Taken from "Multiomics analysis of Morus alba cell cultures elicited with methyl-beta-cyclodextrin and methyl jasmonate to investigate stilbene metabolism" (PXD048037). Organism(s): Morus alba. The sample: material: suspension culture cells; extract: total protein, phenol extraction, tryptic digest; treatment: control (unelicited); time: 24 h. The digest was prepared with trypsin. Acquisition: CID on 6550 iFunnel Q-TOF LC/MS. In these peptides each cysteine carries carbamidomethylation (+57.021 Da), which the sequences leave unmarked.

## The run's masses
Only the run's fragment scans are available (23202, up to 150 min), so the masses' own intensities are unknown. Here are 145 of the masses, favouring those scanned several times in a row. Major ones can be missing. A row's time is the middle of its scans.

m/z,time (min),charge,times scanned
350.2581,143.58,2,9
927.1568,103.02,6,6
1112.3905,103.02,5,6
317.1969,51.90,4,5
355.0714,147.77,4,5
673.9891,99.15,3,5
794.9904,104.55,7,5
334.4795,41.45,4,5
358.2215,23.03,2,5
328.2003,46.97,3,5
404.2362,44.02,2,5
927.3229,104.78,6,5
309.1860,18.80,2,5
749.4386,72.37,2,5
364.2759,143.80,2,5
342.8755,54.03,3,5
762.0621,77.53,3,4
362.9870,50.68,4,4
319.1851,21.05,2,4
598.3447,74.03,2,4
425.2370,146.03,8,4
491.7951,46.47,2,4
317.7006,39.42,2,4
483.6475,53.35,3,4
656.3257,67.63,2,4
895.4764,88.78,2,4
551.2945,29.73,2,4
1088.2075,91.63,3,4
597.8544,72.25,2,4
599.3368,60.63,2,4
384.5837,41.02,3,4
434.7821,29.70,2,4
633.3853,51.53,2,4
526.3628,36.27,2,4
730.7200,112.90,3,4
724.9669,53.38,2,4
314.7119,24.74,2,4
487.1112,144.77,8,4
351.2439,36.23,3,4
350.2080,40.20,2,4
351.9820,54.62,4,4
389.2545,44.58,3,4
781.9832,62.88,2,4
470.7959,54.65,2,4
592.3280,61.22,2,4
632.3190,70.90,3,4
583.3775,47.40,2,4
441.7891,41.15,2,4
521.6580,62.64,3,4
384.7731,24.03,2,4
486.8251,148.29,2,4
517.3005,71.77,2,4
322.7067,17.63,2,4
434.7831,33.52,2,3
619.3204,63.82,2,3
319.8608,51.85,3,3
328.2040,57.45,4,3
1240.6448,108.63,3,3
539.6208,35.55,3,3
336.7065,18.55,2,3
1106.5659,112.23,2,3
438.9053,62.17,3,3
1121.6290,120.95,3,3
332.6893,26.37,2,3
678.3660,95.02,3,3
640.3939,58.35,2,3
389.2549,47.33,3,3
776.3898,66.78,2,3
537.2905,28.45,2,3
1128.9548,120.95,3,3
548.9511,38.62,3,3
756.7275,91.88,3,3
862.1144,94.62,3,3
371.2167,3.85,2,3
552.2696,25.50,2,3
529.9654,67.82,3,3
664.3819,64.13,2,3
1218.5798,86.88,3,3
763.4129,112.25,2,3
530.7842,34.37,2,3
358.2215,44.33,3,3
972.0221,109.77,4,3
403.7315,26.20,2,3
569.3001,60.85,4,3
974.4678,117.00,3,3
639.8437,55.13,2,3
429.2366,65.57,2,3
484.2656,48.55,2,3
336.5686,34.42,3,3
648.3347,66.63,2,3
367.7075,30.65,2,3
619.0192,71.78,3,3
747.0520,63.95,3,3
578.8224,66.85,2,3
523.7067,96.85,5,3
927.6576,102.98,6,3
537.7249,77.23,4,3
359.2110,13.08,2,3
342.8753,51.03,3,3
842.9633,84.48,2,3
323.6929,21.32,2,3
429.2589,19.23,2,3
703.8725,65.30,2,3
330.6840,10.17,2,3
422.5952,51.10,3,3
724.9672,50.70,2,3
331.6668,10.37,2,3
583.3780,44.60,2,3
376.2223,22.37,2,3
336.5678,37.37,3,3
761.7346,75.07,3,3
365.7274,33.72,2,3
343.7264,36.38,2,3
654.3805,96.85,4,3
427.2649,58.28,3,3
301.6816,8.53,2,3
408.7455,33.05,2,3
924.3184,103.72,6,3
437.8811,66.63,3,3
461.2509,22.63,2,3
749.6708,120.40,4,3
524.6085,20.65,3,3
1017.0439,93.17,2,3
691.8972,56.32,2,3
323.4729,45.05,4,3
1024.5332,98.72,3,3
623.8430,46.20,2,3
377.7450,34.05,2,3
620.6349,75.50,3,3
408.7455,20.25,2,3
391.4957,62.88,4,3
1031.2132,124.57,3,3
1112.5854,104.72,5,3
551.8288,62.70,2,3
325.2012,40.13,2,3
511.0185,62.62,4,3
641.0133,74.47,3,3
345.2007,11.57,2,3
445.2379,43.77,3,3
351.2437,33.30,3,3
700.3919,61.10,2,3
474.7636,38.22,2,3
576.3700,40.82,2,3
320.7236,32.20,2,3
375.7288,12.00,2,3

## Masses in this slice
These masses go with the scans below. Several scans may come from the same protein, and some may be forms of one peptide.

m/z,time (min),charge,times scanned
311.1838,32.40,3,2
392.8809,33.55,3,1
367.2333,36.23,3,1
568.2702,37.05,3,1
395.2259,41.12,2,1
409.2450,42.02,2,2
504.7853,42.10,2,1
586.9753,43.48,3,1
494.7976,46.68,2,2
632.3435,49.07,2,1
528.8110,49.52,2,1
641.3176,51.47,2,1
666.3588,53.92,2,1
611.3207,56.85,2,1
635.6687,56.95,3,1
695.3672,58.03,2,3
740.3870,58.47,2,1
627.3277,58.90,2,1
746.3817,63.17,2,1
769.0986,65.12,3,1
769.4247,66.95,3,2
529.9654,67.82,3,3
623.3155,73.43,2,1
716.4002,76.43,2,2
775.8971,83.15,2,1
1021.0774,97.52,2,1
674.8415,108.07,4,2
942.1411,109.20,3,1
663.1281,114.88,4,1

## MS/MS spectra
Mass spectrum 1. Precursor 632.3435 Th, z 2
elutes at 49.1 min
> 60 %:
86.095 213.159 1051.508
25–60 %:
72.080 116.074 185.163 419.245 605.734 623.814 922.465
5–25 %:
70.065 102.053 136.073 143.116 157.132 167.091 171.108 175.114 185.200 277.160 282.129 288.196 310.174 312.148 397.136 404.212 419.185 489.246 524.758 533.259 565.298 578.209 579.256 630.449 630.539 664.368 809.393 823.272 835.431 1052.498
Marked peaks: 213.159 [b2], 1051.508 [y9], 86.095 [imm. L/I], 185.163 [a2], 72.080 [imm. V], 419.245 [y3], 922.465 [y8], 623.814 [precursor-NH3++], 835.431 [y7]
Peptide candidates: {"LVESSESLMLR": "highly likely, 90%"}
From: peptidylprolyl isomerase (L484_012736, W9R7X2, Morus notabilis)

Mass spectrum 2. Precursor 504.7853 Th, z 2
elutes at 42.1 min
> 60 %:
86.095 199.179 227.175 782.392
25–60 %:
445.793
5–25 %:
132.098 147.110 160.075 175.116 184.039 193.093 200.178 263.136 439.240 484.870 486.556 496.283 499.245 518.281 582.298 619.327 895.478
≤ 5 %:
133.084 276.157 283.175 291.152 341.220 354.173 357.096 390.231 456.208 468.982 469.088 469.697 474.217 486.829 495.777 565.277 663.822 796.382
Marked peaks: 782.392 [y6], 86.095 [imm. L/I], 227.175 [b2], 199.179 [a2], 619.327 [y5], 895.478 [y7], 147.110 [y1], 518.281 [y4], 439.240 [y7-H2O++], 276.157 [y2], 390.231 [b3], 495.777 [precursor-H2O++]
Peptide candidates: {"ILYTELEK": "almost certain, 99%"}
From: Putative aldo-keto reductase 1 (L484_024588, W9RQW4, Morus notabilis)

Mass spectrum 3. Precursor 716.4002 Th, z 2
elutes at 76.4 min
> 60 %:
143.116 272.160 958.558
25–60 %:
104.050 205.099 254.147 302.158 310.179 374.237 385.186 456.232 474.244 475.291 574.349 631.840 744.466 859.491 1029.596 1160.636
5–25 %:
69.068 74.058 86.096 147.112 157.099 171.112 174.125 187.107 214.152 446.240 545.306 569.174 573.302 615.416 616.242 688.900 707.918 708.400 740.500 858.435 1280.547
Marked peaks: 958.558 [y9], 272.160 [b3], 143.116 [a2], 859.491 [y8], 475.291 [y4], 744.466 [y7], 374.237 [y3], 574.349 [y5], 474.244 [b5], 1029.596 [y10], 456.232 [b5-H2O], 254.147 [b3-H2O], 104.050 [imm. M], 385.186 [b4-H2O], 1160.636 [y11], 171.112 [b2], 858.435 [b9], 147.112 [y1], 573.302 [b6], 86.096 [imm. L/I], 446.240 [a5]
Peptide candidates: {"GITMAVDAVVTNLK": "almost certain, 99%"}
From: Chaperonin CPN60-2 (L484_015157, W9SB24, Morus notabilis)

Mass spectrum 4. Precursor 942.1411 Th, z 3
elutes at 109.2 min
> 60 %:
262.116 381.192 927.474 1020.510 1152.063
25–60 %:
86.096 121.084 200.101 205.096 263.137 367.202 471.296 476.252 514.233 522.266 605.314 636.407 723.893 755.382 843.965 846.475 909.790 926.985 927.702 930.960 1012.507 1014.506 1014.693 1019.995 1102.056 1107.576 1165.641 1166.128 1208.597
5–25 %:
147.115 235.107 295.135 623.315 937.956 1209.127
Marked peaks: 1152.063 [y21++], 262.116 [b3], 86.096 [imm. L/I], 926.985 [y17++], 1019.995 [y19++], 522.266 [b5], 605.314 [b6-H2O], 1208.597 [y22++], 205.096 [b2], 1107.576 [y10-H2O], 1012.507 [y9], 147.115 [y1], 623.315 [b6]
Peptide candidates: {"GFGFITYADPSVVDMVIEDTHVINGK": "highly likely, 90%"}
From: Heterogeneous nuclear ribonucleoprotein 27C (L484_014869, W9S209, Morus notabilis)

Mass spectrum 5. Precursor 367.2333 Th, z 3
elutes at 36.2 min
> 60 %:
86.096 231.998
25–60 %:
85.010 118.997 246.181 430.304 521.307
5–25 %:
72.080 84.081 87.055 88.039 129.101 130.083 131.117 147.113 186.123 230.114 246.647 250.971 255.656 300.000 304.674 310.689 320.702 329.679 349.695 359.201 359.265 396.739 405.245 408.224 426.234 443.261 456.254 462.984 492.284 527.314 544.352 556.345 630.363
Marked peaks: 86.096 [imm. L/I], 430.304 [y4], 246.181 [y2], 87.055 [imm. N], 426.234 [b4-NH3], 443.261 [b4], 544.352 [y5], 84.081 [imm. K-NH3], 527.314 [y5-NH3], 147.113 [y1], 129.101 [y1-H2O], 556.345 [b5], 72.080 [imm. V], 359.265 [y3], 320.702 [y6-NH3++]
Peptide candidates: {"KISNLNAIVK": "almost certain, 99%"}
From: Chaperonin CPN60-2 (L484_015157, W9SB24, Morus notabilis)

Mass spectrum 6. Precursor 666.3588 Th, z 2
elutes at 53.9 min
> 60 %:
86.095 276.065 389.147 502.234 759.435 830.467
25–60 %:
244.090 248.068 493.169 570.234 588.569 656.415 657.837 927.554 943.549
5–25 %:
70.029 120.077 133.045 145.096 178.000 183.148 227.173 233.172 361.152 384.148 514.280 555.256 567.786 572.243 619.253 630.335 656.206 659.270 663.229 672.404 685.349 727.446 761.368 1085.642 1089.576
Marked peaks: 389.147 [b3], 276.065 [b2], 830.467 [y9], 759.435 [y8], 502.234 [b4], 86.095 [imm. L/I], 943.549 [y10], 248.068 [a2], 657.837 [precursor-NH3++], 361.152 [a3], 672.404 [y7], 227.173 [int II], 555.256 [b5-H2O], 133.045 [a1]
Peptide candidates: {"CDIIASGIVNAAK": "highly likely, 90%"}
From: Succinate--CoA ligase [ADP-forming] subunit beta, mitochondrial (L484_005931, W9R0G6, Morus notabilis)

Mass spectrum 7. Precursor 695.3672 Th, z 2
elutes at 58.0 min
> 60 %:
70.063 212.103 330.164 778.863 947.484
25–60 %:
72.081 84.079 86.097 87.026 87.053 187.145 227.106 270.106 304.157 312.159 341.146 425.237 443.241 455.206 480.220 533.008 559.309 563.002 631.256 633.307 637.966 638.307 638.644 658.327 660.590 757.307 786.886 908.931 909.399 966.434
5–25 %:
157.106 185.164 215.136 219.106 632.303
Marked peaks: 330.164 [b3], 947.484 [y9], 86.097 [imm. L/I], 425.237 [b4-H2O], 312.159 [b3-H2O], 559.309 [y5]
Peptide candidates: {"DLTISAETAAELR": "highly likely, 90%"}
From: glycine--tRNA ligase (L484_013137, W9RM55, Morus notabilis)

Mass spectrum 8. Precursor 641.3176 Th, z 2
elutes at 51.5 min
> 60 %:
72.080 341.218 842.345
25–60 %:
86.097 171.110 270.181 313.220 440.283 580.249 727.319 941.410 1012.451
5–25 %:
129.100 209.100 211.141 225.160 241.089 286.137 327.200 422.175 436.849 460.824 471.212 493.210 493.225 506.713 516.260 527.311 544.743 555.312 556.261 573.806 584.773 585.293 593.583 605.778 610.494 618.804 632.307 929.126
Marked peaks: 842.345 [y7], 72.080 [imm. V], 341.218 [b4], 86.097 [imm. L/I], 1012.451 [y9], 941.410 [y8], 580.249 [y5], 270.181 [b3], 171.110 [b2], 727.319 [y6], 313.220 [a4], 440.283 [b5], 327.200 [int GVAV], 556.261 [y10++], 555.312 [b6], 632.307 [precursor-H2O++], 493.225 [y4], 471.212 [y8++], 584.773 [y11++], 422.175 [y3], 286.137 [int AVD]
Peptide candidates: {"IGVAVDFSACSR": "almost certain, 99%"}
From: MaUSP1-like protein (A0A9E8MGS8, Morus alba)

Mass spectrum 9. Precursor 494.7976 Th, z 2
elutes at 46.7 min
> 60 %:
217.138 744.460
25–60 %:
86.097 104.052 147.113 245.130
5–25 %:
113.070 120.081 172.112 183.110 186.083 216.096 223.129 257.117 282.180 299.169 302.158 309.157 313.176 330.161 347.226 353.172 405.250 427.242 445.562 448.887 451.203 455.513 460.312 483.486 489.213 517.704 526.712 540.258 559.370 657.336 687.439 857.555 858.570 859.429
Marked peaks: 744.460 [y7], 217.138 [a2], 104.052 [imm. M], 86.097 [imm. L/I], 245.130 [b2], 147.113 [y1], 302.158 [b3], 687.439 [y6], 460.312 [y4], 857.555 [y8], 347.226 [y3], 559.370 [y5], 299.169 [int LGQ]
Peptide candidates: {"MLGQVLVTK": "almost certain, 99%"}
From: Succinate--CoA ligase [ADP-forming] subunit beta, mitochondrial (L484_005931, W9R0G6, Morus notabilis)

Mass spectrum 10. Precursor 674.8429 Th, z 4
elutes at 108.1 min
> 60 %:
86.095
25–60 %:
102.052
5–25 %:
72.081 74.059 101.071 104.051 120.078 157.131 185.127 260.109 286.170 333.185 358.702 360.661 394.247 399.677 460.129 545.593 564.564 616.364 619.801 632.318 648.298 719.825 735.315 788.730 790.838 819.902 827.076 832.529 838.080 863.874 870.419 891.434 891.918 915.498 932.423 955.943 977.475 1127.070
Marked peaks: 86.095 [imm. L/I], 157.131 [a2], 185.127 [b2], 104.051 [imm. M], 819.902 [y15++], 72.081 [imm. V], 870.419 [y16++], 616.364 [y5], 977.475 [y18++], 74.059 [y1++], 1127.070 [y21++], 915.498 [y8], 101.071 [imm. Q]
Peptide candidates: {"AIMQDLATLTGGEVITEELGLNIEK plus a potassium ion in place of a proton (+37.956 Da), site not determined": "about even, 40%"}
From: Chaperonin CPN60-2 (L484_015157, W9SB24, Morus notabilis), if the peptide is right

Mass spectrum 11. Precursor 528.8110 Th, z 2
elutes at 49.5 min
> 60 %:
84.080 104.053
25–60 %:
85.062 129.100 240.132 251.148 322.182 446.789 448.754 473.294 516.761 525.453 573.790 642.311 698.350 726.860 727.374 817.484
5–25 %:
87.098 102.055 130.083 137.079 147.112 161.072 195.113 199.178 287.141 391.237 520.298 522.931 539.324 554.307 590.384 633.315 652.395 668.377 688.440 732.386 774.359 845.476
Marked peaks: 104.053 [imm. M], 84.080 [imm. K-NH3], 240.132 [b2], 473.294 [y8++], 129.100 [y1-H2O], 817.484 [y7], 688.440 [y6], 102.055 [imm. E], 520.298 [precursor-NH3++], 391.237 [y3], 147.112 [y1]
Peptide candidates: {"(-17.03)-QKEVVVLMK": "almost certain, 99%"}
From: MaUSP1-like protein (A0A9E8MGS8, Morus alba)

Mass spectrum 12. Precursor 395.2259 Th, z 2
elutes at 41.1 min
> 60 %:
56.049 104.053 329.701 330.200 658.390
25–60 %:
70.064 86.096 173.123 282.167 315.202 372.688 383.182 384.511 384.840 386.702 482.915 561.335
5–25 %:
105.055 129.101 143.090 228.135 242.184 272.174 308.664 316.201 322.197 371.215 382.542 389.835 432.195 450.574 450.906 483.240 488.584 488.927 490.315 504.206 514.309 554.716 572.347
Marked peaks: 658.390 [y6], 104.053 [imm. M], 329.701 [y6++], 561.335 [y5], 315.202 [y3], 386.702 [precursor-NH3++], 70.064 [imm. P], 129.101 [y1-H2O], 105.055 [imm. M M+1]
Peptide candidates: {"MPFVPAK": "highly likely, 85%"}
From: Aminomethyltransferase (L484_014190, W9RJW9, Morus notabilis)

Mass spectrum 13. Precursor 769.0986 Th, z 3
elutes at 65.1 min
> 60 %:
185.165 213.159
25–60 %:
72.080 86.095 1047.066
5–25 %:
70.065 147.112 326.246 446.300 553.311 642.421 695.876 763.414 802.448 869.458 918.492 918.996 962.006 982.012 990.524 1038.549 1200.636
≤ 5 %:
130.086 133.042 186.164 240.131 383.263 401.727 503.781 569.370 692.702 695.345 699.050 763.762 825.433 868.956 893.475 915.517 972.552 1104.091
Marked peaks: 185.165 [a2], 213.159 [b2], 86.095 [imm. L/I], 1047.066 [y20++], 72.080 [imm. V], 990.524 [y19++], 802.448 [y7], 642.421 [y6], 1038.549 [y20-NH3++], 326.246 [b3], 147.112 [y1], 982.012 [y19-NH3++], 918.996 [y17++ M+1], 869.458 [y16++ M+1], 695.876 [b14++], 962.006 [y18++], 70.065 [imm. P], 763.414 [precursor-NH3+++], 446.300 [y4], 918.492 [y17++], 1200.636 [y11], 972.552 [y9], 130.086 [y1-NH3], 133.042 [imm. C(cam)], 868.956 [y16++], 915.517 [y8], 503.781 [b10++], 825.433 [y15++], 383.263 [b4], 569.370 [b6], 401.727 [y7++]
Peptide candidates: {"VILGSVSNHVVNNGLCPVTVVK": "almost certain, 99%"}
From: MaUSP1-like protein (A0A9E8MGS8, Morus alba)

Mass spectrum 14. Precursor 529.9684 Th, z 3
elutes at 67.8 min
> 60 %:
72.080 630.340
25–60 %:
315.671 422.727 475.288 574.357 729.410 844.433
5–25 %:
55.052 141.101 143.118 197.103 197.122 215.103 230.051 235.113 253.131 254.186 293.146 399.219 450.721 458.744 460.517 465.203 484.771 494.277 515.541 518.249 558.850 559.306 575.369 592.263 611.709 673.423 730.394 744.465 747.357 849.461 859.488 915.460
Compared with scan 3, this peptide measures about 156.10 Da heavier. Recurring here: that scan's y4, y5, y7 and y8. Moved by the same mass: that scan's b5 to 630.340 (b6 here), b6 to 729.410 (b7 here).
Marked peaks: 72.080 [imm. V], 630.340 [b6], 475.288 [y4], 315.671 [b6++], 844.433 [b8], 574.357 [y5], 729.410 [b7], 422.727 [b8++], 673.423 [y6], 859.488 [y8], 915.460 [b9], 215.103 [int VD], 744.465 [y7], 559.306 [b5], 197.103 [b2-NH3]
Peptide candidates: {"RGITMAVDAVVTNLK": "almost certain, 99%"}
From: Chaperonin CPN60-2 (L484_015157, W9SB24, Morus notabilis)

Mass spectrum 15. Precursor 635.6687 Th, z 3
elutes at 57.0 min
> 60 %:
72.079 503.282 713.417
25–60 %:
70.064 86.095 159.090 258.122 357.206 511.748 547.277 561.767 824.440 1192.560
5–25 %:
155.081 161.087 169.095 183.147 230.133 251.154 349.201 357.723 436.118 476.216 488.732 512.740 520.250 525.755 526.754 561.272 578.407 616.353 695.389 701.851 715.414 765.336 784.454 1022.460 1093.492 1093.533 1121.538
Marked peaks: 713.417 [y7], 503.282 [y5], 72.079 [imm. V], 258.122 [b2], 357.206 [y7++], 511.748 [b9++], 159.090 [imm. W], 824.440 [y16++], 1192.560 [b11], 86.095 [imm. L/I], 70.064 [imm. P], 784.454 [y8], 1121.538 [b10], 1022.460 [b9], 561.272 [b10++], 155.081 [int PG], 349.201 [y3], 701.851 [b13++], 230.133 [a2], 1093.533 [a10]
Peptide candidates: {"AWVLHQGDDVAPIPGTTK": "highly likely, 90%"}
From: Putative aldo-keto reductase 1 (L484_024588, W9RQW4, Morus notabilis)

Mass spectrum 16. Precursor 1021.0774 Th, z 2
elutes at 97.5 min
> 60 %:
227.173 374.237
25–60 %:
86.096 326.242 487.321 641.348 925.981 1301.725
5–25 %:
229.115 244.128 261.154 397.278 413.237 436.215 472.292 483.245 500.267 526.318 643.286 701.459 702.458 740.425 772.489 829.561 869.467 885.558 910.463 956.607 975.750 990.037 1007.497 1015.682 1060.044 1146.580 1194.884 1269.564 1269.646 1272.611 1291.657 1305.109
Marked peaks: 227.173 [b2], 374.237 [y3], 326.242 [b3], 487.321 [y4], 641.348 [b6], 86.096 [imm. L/I], 1301.725 [y12], 261.154 [y2], 869.467 [b8], 413.237 [int IVAE], 772.489 [y7], 956.607 [y9], 701.459 [y6], 229.115 [int VE], 1269.646 [b12], 526.318 [b5], 244.128 [y2-NH3], 740.425 [b7], 397.278 [b4]
Peptide candidates: {"LIVAEDVESEALATLIINK": "almost certain, 99%"}
From: Chaperonin CPN60-2 (L484_015157, W9SB24, Morus notabilis)

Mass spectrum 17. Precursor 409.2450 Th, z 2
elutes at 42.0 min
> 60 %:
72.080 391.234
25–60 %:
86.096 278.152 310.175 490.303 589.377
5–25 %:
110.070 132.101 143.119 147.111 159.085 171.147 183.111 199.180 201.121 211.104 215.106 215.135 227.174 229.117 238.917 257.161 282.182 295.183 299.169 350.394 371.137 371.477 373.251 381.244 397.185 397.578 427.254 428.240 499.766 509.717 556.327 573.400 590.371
Marked peaks: 72.080 [imm. V], 391.234 [y3], 310.175 [b3-H2O], 278.152 [y2], 490.303 [y4], 589.377 [y5], 86.096 [imm. L/I], 201.121 [a2], 211.104 [b2-H2O], 147.111 [y1], 229.117 [b2], 427.254 [b4]
Peptide candidates: {"EVVVLMK": "almost certain, 99%"}
From: MaUSP1-like protein (A0A9E8MGS8, Morus alba)

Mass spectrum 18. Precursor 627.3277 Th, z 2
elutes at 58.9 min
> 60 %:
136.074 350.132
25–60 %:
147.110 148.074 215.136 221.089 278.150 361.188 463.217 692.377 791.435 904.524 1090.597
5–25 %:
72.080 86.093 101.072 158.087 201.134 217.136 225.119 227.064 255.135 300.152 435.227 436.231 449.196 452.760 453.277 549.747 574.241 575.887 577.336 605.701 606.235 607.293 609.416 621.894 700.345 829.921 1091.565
Marked peaks: 136.074 [imm. Y], 350.132 [b3], 463.217 [b4], 791.435 [y7], 692.377 [y6], 278.150 [y2], 221.089 [b2], 1090.597 [y10], 904.524 [y8], 72.080 [imm. V], 300.152 [int GEI], 452.760 [y8++], 577.336 [y5]
Peptide candidates: {"YGEIVDSVIMK": "almost certain, 99%"}
From: Heterogeneous nuclear ribonucleoprotein 27C (L484_014869, W9S209, Morus notabilis)

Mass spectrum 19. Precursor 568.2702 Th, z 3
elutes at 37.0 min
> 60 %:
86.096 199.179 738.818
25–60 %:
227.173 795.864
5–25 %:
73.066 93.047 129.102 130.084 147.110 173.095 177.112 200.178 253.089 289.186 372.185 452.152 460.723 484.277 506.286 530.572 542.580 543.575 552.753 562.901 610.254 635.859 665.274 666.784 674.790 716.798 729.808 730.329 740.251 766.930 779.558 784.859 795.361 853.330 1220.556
Marked peaks: 86.096 [imm. L/I], 199.179 [a2], 738.818 [y13++], 227.173 [b2], 795.361 [y14++], 729.808 [y13-H2O++], 147.110 [y1], 129.102 [y1-H2O], 610.254 [y11++], 289.186 [y3], 530.572 [y14+++], 552.753 [y10++], 484.277 [b4], 130.084 [y1-NH3]
Peptide candidates: {"LLEQDN(+0.98)HDLGYDAAK": "more likely than not, 70%"}
From: Chaperonin CPN60-2 (L484_015157, W9SB24, Morus notabilis), if the peptide is right

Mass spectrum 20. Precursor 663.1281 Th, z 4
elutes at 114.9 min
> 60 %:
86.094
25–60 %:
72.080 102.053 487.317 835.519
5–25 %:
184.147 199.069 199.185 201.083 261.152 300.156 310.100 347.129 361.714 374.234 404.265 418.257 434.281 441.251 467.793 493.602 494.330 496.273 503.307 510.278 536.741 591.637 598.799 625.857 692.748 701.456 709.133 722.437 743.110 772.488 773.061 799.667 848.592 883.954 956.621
Compared with scan 16, the neutral mass is about 608.34 Da heavier. The peaks in common include that scan's y2, y3, y4, y6, y7 and y9. Shifted by that mass: that scan's b2 to 835.519 (b7 here).
Marked peaks: 86.094 [imm. L/I], 102.053 [imm. E], 72.080 [imm. V], 487.317 [y4], 835.519 [b7], 418.257 [b7++], 772.488 [y7], 467.793 [b8++], 722.437 [b6], 701.456 [y6], 503.307 [b9++], 261.152 [y2], 374.234 [y3], 300.156 [int VAE], 361.714 [b6++], 434.281 [y8-H2O++], 956.621 [y9]
Peptide candidates: {"NQRPLLIVAEDVESEALATLIINK": "highly likely, 90%"}
From: Chaperonin CPN60-2 (L484_015157, W9SB24, Morus notabilis)

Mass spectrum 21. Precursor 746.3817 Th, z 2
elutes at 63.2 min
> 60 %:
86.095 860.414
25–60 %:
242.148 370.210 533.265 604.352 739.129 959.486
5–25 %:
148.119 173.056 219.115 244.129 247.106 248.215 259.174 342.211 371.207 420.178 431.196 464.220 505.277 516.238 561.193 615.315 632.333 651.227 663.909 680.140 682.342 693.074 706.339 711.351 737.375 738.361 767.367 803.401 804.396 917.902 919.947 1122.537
Marked peaks: 860.414 [y8], 86.095 [imm. L/I], 242.148 [b3], 959.486 [y9], 370.210 [b4], 533.265 [b5], 342.211 [a4], 1122.537 [y10], 706.339 [y6], 632.333 [b6], 505.277 [a5], 682.342 [y12++], 737.375 [precursor-H2O++], 516.238 [b5-NH3], 615.315 [b6-NH3], 431.196 [int LDAM], 803.401 [y7], 464.220 [y4]
Peptide candidates: {"AGLQYVGPELDAMK": "almost certain, 99%"}
From: 26S proteasome non-ATPase regulatory subunit 11 (L484_020511, W9SB87, Morus notabilis)

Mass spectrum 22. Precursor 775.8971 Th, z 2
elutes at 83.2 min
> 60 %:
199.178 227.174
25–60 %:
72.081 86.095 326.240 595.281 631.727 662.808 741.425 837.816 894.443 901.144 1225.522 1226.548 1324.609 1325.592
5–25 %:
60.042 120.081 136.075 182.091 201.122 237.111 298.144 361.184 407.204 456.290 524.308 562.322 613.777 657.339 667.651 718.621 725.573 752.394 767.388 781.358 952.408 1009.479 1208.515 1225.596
Marked peaks: 227.174 [b2], 199.178 [a2], 72.081 [imm. V], 595.281 [y5], 326.240 [b3], 894.443 [y7], 86.095 [imm. L/I], 1324.609 [y11], 662.808 [y11++], 767.388 [precursor-NH3++], 657.339 [b6], 781.358 [y6], 1009.479 [y8], 524.308 [b5-H2O], 361.184 [y3], 1208.515 [y10-NH3], 120.081 [imm. F]
Peptide candidates: {"LLVSEDLWSFGER": "almost certain, 99%"}
From: phosphoenolpyruvate carboxylase (L484_018660, W9RZ79, Morus notabilis)

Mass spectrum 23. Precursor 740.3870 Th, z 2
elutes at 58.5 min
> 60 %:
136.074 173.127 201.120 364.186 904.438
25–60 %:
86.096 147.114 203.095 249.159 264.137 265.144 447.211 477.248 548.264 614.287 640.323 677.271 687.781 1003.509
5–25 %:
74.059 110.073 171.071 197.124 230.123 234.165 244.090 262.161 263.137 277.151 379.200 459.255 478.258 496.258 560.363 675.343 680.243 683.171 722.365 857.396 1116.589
Marked peaks: 173.127 [a2], 364.186 [b3], 136.074 [imm. Y], 904.438 [y8], 201.120 [b2], 640.323 [y11++], 1003.509 [y9], 548.264 [y5], 86.096 [imm. L/I], 147.114 [y1], 447.211 [y4], 1116.589 [y10], 74.059 [a1], 263.137 [int VY], 459.255 [b4-H2O], 244.090 [int DQ]
Peptide candidates: {"TVYLVDQLTADNK": "almost certain, 99%"}
From: Pollen-specific protein SF3 (L484_004943, W9S883, Morus notabilis)

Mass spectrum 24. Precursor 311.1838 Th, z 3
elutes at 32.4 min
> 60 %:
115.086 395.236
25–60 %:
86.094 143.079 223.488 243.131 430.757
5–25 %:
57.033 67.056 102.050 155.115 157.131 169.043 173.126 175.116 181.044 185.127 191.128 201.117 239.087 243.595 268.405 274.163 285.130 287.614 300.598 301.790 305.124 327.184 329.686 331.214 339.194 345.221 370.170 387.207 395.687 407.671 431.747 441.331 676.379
Marked peaks: 395.236 [y6++], 115.086 [a2], 430.757 [y7++], 143.079 [b2], 243.131 [int LE], 86.094 [imm. L/I], 157.131 [int AL-CO], 329.686 [y5-H2O++], 185.127 [int AL], 175.116 [y1], 676.379 [y5]
Peptide candidates: {"AALEMLKR": "highly likely, 90%"}
From: Carboxypeptidase (L484_017046, W9SAG0, Morus notabilis)

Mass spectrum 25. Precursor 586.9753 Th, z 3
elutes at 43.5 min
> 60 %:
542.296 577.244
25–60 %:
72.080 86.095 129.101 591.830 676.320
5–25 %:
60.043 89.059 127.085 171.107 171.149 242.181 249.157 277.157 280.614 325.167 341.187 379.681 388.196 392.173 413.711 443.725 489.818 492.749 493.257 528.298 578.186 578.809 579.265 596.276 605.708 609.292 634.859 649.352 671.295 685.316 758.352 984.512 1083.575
Marked peaks: 542.296 [b9++], 577.244 [y5], 72.080 [imm. V], 676.320 [y6], 86.095 [imm. L/I], 591.830 [b10++], 392.173 [y3], 249.157 [int IY-CO], 388.196 [y7++], 379.681 [y7-NH3++], 758.352 [y7-NH3], 984.512 [b8], 277.157 [int IY], 1083.575 [b9], 280.614 [y5-NH3++]
Peptide candidates: {"VKDDHIYLVVNAGCR": "highly likely, 90%"}
From: Aminomethyltransferase (L484_014190, W9RJW9, Morus notabilis)

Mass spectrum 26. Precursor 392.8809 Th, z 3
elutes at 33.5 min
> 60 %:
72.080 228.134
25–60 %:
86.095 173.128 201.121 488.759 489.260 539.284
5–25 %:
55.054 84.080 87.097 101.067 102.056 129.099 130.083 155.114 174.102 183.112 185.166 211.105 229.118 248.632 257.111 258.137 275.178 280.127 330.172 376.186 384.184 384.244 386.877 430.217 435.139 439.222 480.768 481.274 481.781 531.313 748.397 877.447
Marked peaks: 72.080 [imm. V], 86.095 [imm. L/I], 173.128 [a2], 489.260 [y8++ M+1], 539.284 [y9++], 488.759 [y8++], 201.121 [b2], 748.397 [y6], 84.080 [imm. K-NH3], 386.877 [precursor-H2O+++], 877.447 [y7], 102.056 [imm. E], 430.217 [y3-NH3], 439.222 [y7++], 183.112 [b2-H2O], 229.118 [int VE]
Peptide candidates: {"VTVESLTYHK": "highly likely, 90%"}
From: Pollen-specific protein SF3 (L484_001871, W9RG07, Morus notabilis)

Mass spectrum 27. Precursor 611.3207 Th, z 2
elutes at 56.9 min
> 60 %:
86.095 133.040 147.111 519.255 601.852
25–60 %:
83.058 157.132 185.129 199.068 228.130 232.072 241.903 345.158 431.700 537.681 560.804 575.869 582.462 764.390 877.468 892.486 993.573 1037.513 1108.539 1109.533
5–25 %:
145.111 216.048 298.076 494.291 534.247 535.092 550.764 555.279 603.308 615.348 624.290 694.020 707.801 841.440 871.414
Marked peaks: 86.095 [imm. L/I], 519.255 [y8++], 147.111 [y1], 1037.513 [y8], 157.132 [a2], 345.158 [b3], 764.390 [y6], 185.129 [b2], 877.468 [y7], 1109.533 [y9 M+1], 1108.539 [y9]
Peptide candidates: {"IACIDFNLQK": "almost certain, 99%"}
From: T-complex protein 1 subunit alpha (L484_021782, W9R3R8, Morus notabilis)

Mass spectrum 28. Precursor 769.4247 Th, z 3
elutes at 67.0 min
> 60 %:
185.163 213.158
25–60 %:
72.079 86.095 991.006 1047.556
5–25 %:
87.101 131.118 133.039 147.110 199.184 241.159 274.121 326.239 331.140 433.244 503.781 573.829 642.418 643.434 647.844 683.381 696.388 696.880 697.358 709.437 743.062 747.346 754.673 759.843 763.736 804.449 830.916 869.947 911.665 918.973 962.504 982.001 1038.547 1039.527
Relative to scan 13, this peptide measures about 0.98 Da heavier. The peaks in common include scan 13's b2, b3, b10++, y1 and y6. Moved by the same mass, divided by the ion's charge: that scan's y17++ to 918.973, y18++ to 962.504, y19++ to 991.006, y20++ to 1047.556.
Marked peaks: 185.163 [a2], 213.158 [b2], 86.095 [imm. L/I], 72.079 [imm. V], 1047.556 [y20++], 991.006 [y19++], 326.239 [b3], 331.140 [int GLC], 763.736 [precursor-NH3+++], 147.110 [y1], 642.418 [y6], 274.121 [int LC], 962.504 [y18++], 918.973 [y17++], 1038.547 [y20-H2O++], 503.781 [b10++], 982.001 [y19-H2O++]
Peptide candidates: {"VILGSVSNHVVNN(+0.98)GLCPVTVVK": "about even, 60%", "VILGSVSNHVVN(+0.98)NGLCPVTVVK": "less likely, 15%", "VILGSVSN(+0.98)HVVNNGLCPVTVVK": "less likely, 5%"}
The fragments leave the site open.
From: MaUSP1-like protein (A0A9E8MGS8, Morus alba)

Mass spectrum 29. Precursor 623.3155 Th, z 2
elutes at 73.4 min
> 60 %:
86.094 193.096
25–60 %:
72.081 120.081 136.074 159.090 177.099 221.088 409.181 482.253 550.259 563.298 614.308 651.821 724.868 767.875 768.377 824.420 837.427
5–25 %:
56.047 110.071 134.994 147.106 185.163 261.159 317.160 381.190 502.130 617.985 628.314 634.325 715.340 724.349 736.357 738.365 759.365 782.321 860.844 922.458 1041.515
Marked peaks: 120.081 [imm. F], 409.181 [b4], 837.427 [y7], 72.081 [imm. V], 614.308 [precursor-H2O++], 381.190 [a4], 1041.515 [y9], 738.365 [y6]
Peptide candidates: {"GFGFVVFESEK": "highly likely, 90%"}
From: a variant or close relative of Heterogeneous nuclear ribonucleoprotein 27C (L484_014869, W9S209, Morus notabilis)

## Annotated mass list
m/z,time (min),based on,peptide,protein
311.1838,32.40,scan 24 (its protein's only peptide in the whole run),AALEMLKR,Carboxypeptidase (W9SAG0) (rests on one peptide)
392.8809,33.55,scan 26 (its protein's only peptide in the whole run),VTVESLTYHK,Pollen-specific protein SF3 (W9RG07) (rests on one peptide)
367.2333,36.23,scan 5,KISNLNAIVK,Chaperonin CPN60-2 (W9SB24)
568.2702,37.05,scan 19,LLEQDN(+0.98)HDLGYDAAK (uncertain),"Chaperonin CPN60-2 (W9SB24), if the peptide is right"
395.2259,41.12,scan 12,MPFVPAK,Aminomethyltransferase (W9RJW9)
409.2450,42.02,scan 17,EVVVLMK,MaUSP1-like protein (A0A9E8MGS8)
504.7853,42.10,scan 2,ILYTELEK,Putative aldo-keto reductase 1 (W9RQW4)
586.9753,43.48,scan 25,VKDDHIYLVVNAGCR,Aminomethyltransferase (W9RJW9)
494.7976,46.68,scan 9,MLGQVLVTK,"Succinate--CoA ligase [ADP-forming] subunit beta, mitochondrial (W9R0G6)"
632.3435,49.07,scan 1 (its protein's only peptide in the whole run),LVESSESLMLR,peptidylprolyl isomerase (W9R7X2) (rests on one peptide)
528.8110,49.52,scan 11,(-17.03)-QKEVVVLMK,MaUSP1-like protein (A0A9E8MGS8)
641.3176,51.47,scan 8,IGVAVDFSACSR,MaUSP1-like protein (A0A9E8MGS8)
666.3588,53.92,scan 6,CDIIASGIVNAAK,"Succinate--CoA ligase [ADP-forming] subunit beta, mitochondrial (W9R0G6)"
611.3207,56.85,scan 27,IACIDFNLQK,T-complex protein 1 subunit alpha (W9R3R8)
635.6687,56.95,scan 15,AWVLHQGDDVAPIPGTTK,Putative aldo-keto reductase 1 (W9RQW4)
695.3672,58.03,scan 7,DLTISAETAAELR,glycine--tRNA ligase (W9RM55)
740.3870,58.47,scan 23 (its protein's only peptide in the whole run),TVYLVDQLTADNK,Pollen-specific protein SF3 (W9S883) (rests on one peptide)
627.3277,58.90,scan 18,YGEIVDSVIMK,Heterogeneous nuclear ribonucleoprotein 27C (W9S209)
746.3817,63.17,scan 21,AGLQYVGPELDAMK,26S proteasome non-ATPase regulatory subunit 11 (W9SB87)
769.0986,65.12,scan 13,VILGSVSNHVVNNGLCPVTVVK,MaUSP1-like protein (A0A9E8MGS8)
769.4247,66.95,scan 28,VILGSVSNHVVNN(+0.98)GLCPVTVVK (site uncertain),MaUSP1-like protein (A0A9E8MGS8)
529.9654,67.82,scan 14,RGITMAVDAVVTNLK,Chaperonin CPN60-2 (W9SB24)
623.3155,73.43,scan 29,GFGFVVFESEK,a variant or close relative of Heterogeneous nuclear ribonucleoprotein 27C (W9S209)
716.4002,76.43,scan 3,GITMAVDAVVTNLK,Chaperonin CPN60-2 (W9SB24)
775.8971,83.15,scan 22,LLVSEDLWSFGER,phosphoenolpyruvate carboxylase (W9RZ79)
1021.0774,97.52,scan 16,LIVAEDVESEALATLIINK,Chaperonin CPN60-2 (W9SB24)
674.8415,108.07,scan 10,"AIMQDLATLTGGEVITEELGLNIEK, carrying a potassium ion in place of a proton (+37.956 Da) at an undetermined site (only a guess)","Chaperonin CPN60-2 (W9SB24), if the peptide is right"
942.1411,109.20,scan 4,GFGFITYADPSVVDMVIEDTHVINGK,Heterogeneous nuclear ribonucleoprotein 27C (W9S209)
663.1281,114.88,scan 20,NQRPLLIVAEDVESEALATLIINK,Chaperonin CPN60-2 (W9SB24)

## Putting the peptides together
- Scans 2 and 15: 2 peptides of Putative aldo-keto reductase 1 (L484_024588, W9RQW4, Morus notabilis). These scans cover residues 249-256 and 271-288 of its 694 residues.
- Scans 3, 5, 14, 16 and 20: 5 peptides of Chaperonin CPN60-2 (L484_015157, W9SB24, Morus notabilis). These scans cover residues 149-163, 257-266 and 274-297 of its 574 residues. Scans 10 and 19 may belong here too.
- Scans 4, 18 and 29: 3 peptides of Heterogeneous nuclear ribonucleoprotein 27C (L484_014869, W9S209, Morus notabilis) or of its close relatives.
- Scans 6 and 9: 2 peptides of Succinate--CoA ligase [ADP-forming] subunit beta, mitochondrial (L484_005931, W9R0G6, Morus notabilis). These scans cover residues 111-119 and 360-372 of its 422 residues.
- Scans 8, 11, 13, 17 and 28: 4 peptides of MaUSP1-like protein (A0A9E8MGS8, Morus alba). These scans cover residues 7-18, 93-101 and 136-157 of its 166 residues.
- Scans 12 and 25: 2 peptides of Aminomethyltransferase (L484_014190, W9RJW9, Morus notabilis). These scans cover residues 137-151 and 396-402 of its 407 residues.